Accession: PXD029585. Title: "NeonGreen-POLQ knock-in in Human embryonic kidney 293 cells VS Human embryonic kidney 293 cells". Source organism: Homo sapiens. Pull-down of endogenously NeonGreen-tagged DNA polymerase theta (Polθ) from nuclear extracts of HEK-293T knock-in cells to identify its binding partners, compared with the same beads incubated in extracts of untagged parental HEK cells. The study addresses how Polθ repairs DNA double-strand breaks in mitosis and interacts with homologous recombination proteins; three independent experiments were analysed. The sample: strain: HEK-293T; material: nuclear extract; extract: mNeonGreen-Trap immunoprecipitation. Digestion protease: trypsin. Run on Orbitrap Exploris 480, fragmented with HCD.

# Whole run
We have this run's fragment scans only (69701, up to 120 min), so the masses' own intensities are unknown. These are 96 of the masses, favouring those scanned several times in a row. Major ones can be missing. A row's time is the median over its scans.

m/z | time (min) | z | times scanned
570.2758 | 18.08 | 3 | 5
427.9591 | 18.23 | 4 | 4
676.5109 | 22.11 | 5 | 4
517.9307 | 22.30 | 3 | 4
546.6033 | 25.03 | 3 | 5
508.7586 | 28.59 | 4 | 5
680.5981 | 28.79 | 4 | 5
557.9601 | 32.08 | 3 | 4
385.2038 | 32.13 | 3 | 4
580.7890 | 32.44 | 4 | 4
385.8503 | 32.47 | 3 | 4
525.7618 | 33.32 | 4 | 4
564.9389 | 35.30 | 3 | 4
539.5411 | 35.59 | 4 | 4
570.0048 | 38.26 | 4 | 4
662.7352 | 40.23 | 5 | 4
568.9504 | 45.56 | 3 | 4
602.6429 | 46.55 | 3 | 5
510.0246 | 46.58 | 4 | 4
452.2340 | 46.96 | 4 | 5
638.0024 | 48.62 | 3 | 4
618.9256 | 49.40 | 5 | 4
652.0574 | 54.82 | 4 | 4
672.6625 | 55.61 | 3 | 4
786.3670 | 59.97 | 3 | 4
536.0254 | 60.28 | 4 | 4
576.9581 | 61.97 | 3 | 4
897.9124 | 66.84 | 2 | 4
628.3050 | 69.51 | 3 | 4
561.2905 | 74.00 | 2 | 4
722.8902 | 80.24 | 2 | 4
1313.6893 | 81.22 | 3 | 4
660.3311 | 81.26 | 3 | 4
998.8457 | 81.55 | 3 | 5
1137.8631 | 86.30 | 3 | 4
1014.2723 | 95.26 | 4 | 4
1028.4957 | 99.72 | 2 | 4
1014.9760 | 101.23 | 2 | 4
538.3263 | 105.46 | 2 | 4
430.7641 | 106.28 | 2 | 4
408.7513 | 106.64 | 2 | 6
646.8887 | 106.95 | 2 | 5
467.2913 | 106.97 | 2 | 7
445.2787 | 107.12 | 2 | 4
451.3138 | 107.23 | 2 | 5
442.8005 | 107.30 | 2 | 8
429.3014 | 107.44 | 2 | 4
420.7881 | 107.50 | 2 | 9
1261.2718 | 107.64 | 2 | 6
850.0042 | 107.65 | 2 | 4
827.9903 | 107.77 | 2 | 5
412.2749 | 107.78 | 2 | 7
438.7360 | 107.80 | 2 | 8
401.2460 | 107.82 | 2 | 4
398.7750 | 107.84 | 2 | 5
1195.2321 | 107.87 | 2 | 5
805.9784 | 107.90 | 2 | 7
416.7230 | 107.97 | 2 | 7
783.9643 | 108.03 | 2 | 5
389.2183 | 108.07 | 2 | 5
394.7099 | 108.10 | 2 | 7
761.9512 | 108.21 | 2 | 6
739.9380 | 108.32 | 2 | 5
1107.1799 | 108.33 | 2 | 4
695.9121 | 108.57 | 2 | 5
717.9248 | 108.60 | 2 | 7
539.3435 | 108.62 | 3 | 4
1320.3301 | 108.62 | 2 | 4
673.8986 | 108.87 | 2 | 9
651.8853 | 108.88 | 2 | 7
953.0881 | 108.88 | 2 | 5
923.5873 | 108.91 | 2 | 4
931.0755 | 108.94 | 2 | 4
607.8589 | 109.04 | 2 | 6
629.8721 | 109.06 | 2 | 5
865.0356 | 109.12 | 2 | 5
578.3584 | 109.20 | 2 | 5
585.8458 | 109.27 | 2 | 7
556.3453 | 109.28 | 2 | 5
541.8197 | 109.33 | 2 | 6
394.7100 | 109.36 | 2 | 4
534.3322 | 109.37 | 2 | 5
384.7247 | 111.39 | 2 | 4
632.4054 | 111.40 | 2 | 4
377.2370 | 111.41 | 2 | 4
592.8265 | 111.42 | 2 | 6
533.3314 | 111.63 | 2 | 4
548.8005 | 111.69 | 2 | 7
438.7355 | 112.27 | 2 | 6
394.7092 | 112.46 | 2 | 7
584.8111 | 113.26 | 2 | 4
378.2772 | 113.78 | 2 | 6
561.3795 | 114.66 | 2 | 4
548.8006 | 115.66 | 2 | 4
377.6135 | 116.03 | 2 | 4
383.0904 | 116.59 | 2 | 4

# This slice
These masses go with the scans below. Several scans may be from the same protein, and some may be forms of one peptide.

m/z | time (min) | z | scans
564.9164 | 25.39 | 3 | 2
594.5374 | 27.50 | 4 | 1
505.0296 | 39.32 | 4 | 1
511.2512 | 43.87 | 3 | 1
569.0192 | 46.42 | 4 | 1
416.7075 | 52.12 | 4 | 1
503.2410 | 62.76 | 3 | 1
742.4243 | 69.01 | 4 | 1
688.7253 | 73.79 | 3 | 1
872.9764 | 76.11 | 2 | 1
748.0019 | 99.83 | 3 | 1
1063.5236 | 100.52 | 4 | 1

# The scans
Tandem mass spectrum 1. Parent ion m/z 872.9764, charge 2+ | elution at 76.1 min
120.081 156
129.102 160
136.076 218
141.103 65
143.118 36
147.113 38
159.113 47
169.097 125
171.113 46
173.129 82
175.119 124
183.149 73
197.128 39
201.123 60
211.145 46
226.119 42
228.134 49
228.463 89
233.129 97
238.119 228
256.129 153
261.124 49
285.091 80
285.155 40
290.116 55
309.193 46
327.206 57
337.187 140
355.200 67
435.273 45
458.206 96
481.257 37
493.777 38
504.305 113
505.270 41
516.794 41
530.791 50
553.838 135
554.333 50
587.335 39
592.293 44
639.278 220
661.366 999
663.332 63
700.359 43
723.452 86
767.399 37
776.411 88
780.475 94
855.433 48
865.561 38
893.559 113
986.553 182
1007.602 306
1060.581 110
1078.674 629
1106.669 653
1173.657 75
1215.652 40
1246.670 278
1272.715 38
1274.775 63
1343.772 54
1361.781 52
Fragment matches: 285.09 (y2), 639.28 (y6), 723.45 (b7), 780.48 (b8), 893.56 (b9), 1007.60 (b10), 504.31 (b10²⁺), 1106.67 (b11), 553.84 (b11²⁺), 1361.78 (b14), 1343.77 (b14-H2O), 865.56 (a9), 1078.67 (a11), 238.12 (internal PAS-H2O), 256.13 (internal PAS), 285.16 (internal GLN), 290.12 (internal SVC), 355.20 (internal VPAS), 458.21 (internal PASVC), 136.08 (imm(Y))
Assignment: RPLVASVGLNVPASVCY - confident

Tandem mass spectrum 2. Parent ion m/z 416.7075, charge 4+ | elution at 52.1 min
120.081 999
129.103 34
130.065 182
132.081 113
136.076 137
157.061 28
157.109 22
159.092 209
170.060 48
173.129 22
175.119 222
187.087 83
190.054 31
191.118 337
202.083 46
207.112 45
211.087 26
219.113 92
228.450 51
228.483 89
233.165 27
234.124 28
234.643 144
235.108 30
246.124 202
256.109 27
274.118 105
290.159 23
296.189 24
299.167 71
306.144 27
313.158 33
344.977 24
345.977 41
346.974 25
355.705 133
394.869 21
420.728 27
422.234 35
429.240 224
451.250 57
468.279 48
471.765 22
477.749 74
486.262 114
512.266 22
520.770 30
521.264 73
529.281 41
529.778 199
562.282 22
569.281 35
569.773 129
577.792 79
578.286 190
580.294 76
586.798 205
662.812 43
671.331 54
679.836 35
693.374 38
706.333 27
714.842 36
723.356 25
Fragment matches: 175.12 (y1), 468.28 (y3), 234.64 (y3²⁺), 299.17 (y4²⁺), 355.71 (y5²⁺), 429.24 (y6²⁺), 486.26 (y7²⁺), 529.78 (y8²⁺), 586.80 (y9²⁺), 679.84 (y10²⁺), 723.36 (y11²⁺), 219.11 (b2), 306.14 (b3), 157.11 (y1-H2O), 451.25 (y3-NH3), 580.29 (y4-NH3), 290.16 (y4-H2O²⁺), 693.37 (y5-NH3), 420.73 (y6-NH3²⁺), 477.75 (y7-NH3²⁺), 520.77 (y8-H2O²⁺), 521.26 (y8-NH3²⁺), 577.79 (y9-H2O²⁺), 578.29 (y9-NH3²⁺), 671.33 (y10-NH3²⁺), 714.84 (y11-NH3²⁺), 191.12 (a2), 202.08 (internal NS), 207.11 (internal FS-CO), 235.11 (internal FS), 246.12 (internal SW-CO), 256.11 (internal SW-H2O), 274.12 (internal SW), 120.08 (imm(F)), 159.09 (imm(W))
Assignment: AFSWNSNFLEHRR - confident

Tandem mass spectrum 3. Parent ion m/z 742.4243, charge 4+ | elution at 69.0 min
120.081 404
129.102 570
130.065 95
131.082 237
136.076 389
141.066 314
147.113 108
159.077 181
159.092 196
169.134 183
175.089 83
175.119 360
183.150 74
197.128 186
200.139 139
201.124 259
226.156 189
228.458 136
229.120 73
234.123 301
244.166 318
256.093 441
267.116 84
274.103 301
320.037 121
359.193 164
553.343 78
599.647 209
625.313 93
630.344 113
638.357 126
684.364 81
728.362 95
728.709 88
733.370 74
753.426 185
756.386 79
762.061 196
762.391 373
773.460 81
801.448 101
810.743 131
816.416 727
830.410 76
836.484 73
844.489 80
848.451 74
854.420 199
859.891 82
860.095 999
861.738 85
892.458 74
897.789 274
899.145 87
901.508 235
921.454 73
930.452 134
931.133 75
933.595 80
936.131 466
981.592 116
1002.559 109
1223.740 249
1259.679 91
Fragment matches: 147.11 (y1), 244.17 (y2), 801.45 (y7), 1223.74 (y11), 981.59 (y18²⁺), 129.10 (y1-H2O), 226.16 (y2-H2O), 234.12 (a2), 120.08 (imm(F)), 136.08 (imm(Y))
Assignment: NFQNIYPKPVTEIAKPVILNTTQIPK - possible

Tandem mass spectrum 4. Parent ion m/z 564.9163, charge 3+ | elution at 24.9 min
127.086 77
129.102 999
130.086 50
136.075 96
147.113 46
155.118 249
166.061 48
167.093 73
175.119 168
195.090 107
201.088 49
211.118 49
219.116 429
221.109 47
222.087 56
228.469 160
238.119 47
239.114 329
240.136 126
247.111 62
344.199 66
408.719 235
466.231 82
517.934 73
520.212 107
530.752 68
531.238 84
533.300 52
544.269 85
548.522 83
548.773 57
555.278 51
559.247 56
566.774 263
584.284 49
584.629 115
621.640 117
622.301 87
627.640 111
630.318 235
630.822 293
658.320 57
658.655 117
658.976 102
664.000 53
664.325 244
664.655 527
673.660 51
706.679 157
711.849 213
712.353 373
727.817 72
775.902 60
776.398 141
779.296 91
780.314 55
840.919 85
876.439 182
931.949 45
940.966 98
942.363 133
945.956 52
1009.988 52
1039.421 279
Fragment matches: 147.11 (y1), 779.30 (y7), 942.36 (y8), 1039.42 (y9), 520.21 (y9²⁺), 727.82 (y13²⁺), 239.11 (b2), 129.10 (y1-H2O), 130.09 (y1-NH3), 211.12 (a2), 559.25 (prec-NH3³⁺), 136.08 (imm(Y))
Assignment: THTGEKPYE[Methyl]CPECGK - unlikely or THTGEKPYECPE[Methyl]CGK - unlikely

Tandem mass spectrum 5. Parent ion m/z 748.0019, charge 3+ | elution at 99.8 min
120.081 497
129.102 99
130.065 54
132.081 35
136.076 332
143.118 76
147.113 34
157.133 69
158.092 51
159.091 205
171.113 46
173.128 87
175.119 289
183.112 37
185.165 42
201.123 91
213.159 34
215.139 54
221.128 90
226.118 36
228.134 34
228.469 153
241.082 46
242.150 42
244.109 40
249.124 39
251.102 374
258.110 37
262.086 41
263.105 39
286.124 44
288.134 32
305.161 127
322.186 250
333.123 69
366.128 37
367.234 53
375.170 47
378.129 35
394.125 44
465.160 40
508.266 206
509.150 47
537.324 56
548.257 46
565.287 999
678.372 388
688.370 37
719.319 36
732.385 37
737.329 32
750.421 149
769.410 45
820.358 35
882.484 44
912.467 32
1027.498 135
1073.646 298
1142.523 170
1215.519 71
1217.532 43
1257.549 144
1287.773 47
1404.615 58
Fragment matches: none
Assignment: no reliable match

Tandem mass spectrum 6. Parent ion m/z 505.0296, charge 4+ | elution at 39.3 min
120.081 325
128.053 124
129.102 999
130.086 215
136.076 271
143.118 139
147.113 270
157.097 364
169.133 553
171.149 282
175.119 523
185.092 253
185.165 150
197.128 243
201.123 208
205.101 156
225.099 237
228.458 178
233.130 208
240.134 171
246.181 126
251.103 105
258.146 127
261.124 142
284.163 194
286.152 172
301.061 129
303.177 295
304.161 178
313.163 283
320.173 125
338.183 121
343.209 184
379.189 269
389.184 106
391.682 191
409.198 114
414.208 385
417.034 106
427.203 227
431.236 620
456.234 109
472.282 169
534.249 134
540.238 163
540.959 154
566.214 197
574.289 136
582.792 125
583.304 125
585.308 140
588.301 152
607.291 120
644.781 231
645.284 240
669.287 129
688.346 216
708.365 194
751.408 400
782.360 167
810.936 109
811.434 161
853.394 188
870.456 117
Fragment matches: 147.11 (y1), 246.18 (y2), 751.41 (y7), 810.94 (y15²⁺), 540.96 (y15³⁺), 185.09 (b2), 284.16 (b3), 129.10 (y1-H2O), 130.09 (y1-NH3), 157.10 (a2), 811.43 (y15²⁺ M+1)
Assignment: SPVLPSGHHLQIPAHAEVK - probable

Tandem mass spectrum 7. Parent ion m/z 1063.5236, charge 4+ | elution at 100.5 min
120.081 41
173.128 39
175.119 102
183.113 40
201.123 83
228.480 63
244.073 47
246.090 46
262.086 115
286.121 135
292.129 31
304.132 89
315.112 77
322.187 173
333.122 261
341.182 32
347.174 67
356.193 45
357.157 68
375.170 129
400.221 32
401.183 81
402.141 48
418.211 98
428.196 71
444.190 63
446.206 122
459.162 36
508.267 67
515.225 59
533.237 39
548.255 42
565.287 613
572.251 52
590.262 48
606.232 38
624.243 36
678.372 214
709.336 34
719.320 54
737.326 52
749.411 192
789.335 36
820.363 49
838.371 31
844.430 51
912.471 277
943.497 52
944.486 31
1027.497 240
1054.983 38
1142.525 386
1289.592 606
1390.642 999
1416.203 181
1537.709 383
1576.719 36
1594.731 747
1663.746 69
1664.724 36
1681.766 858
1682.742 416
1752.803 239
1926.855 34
Fragment matches: 175.12 (y1), 844.43 (y7), 943.50 (y8), 1416.20 (y24²⁺), 356.19 (b3), 1289.59 (b11-H2O), 120.08 (imm(F))
Assignment: VQQYPFTADQEIPETDWEVYLRETANAIVSQQTPQR - possible

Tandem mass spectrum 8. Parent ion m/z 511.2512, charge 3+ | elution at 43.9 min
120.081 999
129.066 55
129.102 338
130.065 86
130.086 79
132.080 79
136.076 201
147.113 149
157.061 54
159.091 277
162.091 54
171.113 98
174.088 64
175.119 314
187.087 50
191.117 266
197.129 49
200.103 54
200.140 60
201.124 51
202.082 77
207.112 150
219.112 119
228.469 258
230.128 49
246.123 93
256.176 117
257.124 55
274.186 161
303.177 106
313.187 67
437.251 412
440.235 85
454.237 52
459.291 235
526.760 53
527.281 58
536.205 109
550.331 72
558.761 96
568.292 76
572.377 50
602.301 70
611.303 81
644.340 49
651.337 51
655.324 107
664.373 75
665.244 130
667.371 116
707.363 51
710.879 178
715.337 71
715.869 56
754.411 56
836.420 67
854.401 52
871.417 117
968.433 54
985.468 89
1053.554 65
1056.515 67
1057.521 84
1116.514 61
Fragment matches: 175.12 (y1), 303.18 (y2), 440.24 (y3), 568.29 (y4), 655.32 (y5), 1056.52 (y9), 219.11 (b2), 191.12 (a2), 120.08 (imm(F)), 159.09 (imm(W)), 1057.52 (y9 M+1)
Assignment: AFAWSSNLSQHQR - confident

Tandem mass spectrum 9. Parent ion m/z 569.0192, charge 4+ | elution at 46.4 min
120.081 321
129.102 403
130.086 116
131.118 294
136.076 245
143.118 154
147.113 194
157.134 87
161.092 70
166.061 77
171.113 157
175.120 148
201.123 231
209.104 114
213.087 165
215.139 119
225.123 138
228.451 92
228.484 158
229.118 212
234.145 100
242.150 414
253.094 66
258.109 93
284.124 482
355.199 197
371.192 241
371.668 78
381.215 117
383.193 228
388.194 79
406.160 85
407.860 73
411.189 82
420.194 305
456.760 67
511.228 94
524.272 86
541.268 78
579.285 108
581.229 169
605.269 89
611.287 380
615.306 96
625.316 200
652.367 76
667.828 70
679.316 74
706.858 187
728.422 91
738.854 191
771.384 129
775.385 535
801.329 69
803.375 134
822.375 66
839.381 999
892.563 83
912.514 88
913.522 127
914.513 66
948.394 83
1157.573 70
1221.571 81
Fragment matches: none
Assignment: no peptide assigned

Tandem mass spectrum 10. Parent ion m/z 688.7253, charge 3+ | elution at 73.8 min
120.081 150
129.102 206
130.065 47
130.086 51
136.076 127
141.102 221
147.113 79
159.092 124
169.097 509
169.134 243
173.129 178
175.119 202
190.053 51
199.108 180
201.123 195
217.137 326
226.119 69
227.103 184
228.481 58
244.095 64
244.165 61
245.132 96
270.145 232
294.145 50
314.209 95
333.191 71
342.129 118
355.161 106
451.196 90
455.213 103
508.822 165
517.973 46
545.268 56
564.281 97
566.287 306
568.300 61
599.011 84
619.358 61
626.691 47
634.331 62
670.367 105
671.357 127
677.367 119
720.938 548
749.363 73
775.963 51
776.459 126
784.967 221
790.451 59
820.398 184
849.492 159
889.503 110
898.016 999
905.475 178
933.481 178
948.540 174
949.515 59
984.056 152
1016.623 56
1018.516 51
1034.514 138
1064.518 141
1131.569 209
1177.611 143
Fragment matches: 175.12 (y1), 619.36 (y5), 508.82 (y8²⁺), 720.94 (y12²⁺), 784.97 (y13²⁺), 849.49 (y14²⁺), 898.02 (y15²⁺), 599.01 (y15³⁺), 948.54 (y16²⁺), 984.06 (y17²⁺), 169.10 (b2), 270.15 (b3), 775.96 (y13-H2O²⁺), 776.46 (y13-NH3²⁺), 889.50 (y15-NH3²⁺), 141.10 (a2), 173.13 (internal LS-CO), 199.11 (internal TP), 201.12 (internal LS), 226.12 (internal QP), 227.10 (internal PE), 355.16 (internal PEQ), 120.08 (imm(F))
Assignment: PATPEQPVLDLKRPFLSR - confident

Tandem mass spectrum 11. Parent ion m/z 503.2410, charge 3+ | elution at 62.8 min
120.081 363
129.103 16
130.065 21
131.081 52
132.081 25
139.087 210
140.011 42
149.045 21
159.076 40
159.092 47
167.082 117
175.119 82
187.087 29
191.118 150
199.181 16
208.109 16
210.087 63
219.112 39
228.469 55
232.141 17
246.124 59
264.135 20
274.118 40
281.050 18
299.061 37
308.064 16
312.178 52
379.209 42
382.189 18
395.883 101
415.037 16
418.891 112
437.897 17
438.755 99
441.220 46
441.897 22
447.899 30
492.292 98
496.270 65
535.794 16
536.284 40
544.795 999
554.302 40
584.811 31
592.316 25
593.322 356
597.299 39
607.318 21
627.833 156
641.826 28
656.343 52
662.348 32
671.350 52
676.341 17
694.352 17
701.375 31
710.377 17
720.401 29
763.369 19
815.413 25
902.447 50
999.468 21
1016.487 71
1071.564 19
Relative to scan 2, the neutral mass is about 156.10 Da lighter. Recurring here: that scan's b2 and y1. Shifted by that mass: scan 2's y3 to 312.18 (y2 here).
Fragment matches: 175.12 (y1), 312.18 (y2), 441.22 (y3), 554.30 (y4), 701.38 (y5), 815.41 (y6), 902.45 (y7), 1016.49 (y8), 219.11 (b2), 999.47 (y8-NH3), 191.12 (a2), 120.08 (imm(F)), 159.09 (imm(W))
Assignment: AFSWNSNFLEHR - confident

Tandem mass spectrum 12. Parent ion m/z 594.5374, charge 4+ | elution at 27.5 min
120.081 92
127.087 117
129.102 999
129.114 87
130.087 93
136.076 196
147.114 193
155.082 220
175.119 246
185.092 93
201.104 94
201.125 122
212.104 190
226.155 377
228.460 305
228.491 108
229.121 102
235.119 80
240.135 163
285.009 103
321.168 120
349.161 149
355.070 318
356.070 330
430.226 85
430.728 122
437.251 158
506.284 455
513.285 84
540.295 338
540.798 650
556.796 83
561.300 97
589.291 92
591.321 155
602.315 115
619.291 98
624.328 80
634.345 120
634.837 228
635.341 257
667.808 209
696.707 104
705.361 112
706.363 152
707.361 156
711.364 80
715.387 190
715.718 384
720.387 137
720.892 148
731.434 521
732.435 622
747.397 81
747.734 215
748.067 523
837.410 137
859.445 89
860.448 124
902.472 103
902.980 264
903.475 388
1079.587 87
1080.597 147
Fragment matches: 147.11 (y1), 624.33 (y5), 711.36 (y6), 619.29 (y10²⁺), 667.81 (y11²⁺), 229.12 (b2), 129.10 (y1-H2O), 130.09 (y1-NH3), 707.36 (b7-H2O), 201.13 (a2), 136.08 (imm(Y))
Assignment: VEKPSPSTTNPHM[Oxidation]NQSSNYLK - probable

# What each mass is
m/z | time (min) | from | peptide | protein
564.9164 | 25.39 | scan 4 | THTGEKPYE[Methyl]CPECGK (only a guess) | ZNF497 (or a close relative), if the peptide is right
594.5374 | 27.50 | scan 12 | VEKPSPSTTNPHM[Oxidation]NQSSNYLK | LRIF1
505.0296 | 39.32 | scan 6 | SPVLPSGHHLQIPAHAEVK | LRIF1
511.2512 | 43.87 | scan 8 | AFAWSSNLSQHQR | ZNF497
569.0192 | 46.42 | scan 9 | not assigned | -
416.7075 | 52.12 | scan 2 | AFSWNSNFLEHRR | ZNF497
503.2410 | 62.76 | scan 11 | AFSWNSNFLEHR | ZNF497
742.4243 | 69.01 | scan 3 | NFQNIYPKPVTEIAKPVILNTTQIPK (uncertain) | LRIF1, if the peptide is right
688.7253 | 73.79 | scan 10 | PATPEQPVLDLKRPFLSR | UQCRFS1 (or a close relative)
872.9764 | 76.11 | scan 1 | RPLVASVGLNVPASVCY | UQCRFS1 (or a close relative)
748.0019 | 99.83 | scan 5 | not assigned | -
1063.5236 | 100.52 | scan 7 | VQQYPFTADQEIPETDWEVYLRETANAIVSQQTPQR (uncertain) | RFC3, if the peptide is right

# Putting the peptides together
- Scans 1 and 10: 2 peptides of Cytochrome b-c1 complex subunit Rieske, mitochondrial (UQCRFS1, P47985). These scans cover residues 35-52 and 62-78 of its 274 residues. Each could also come from a close relative.
- Scans 2, 8 and 11: 3 peptides of Zinc finger protein 497 (ZNF497, Q6ZNH5). These scans cover residues 142-154 and 226-238 of its 498 residues. Scan 4 may belong here too.
- Scans 6 and 12: 2 peptides of Ligand-dependent nuclear receptor-interacting factor 1 (LRIF1, Q5T3J3). These scans cover residues 176-194 and 447-467 of its 769 residues. Scan 3 may belong here too.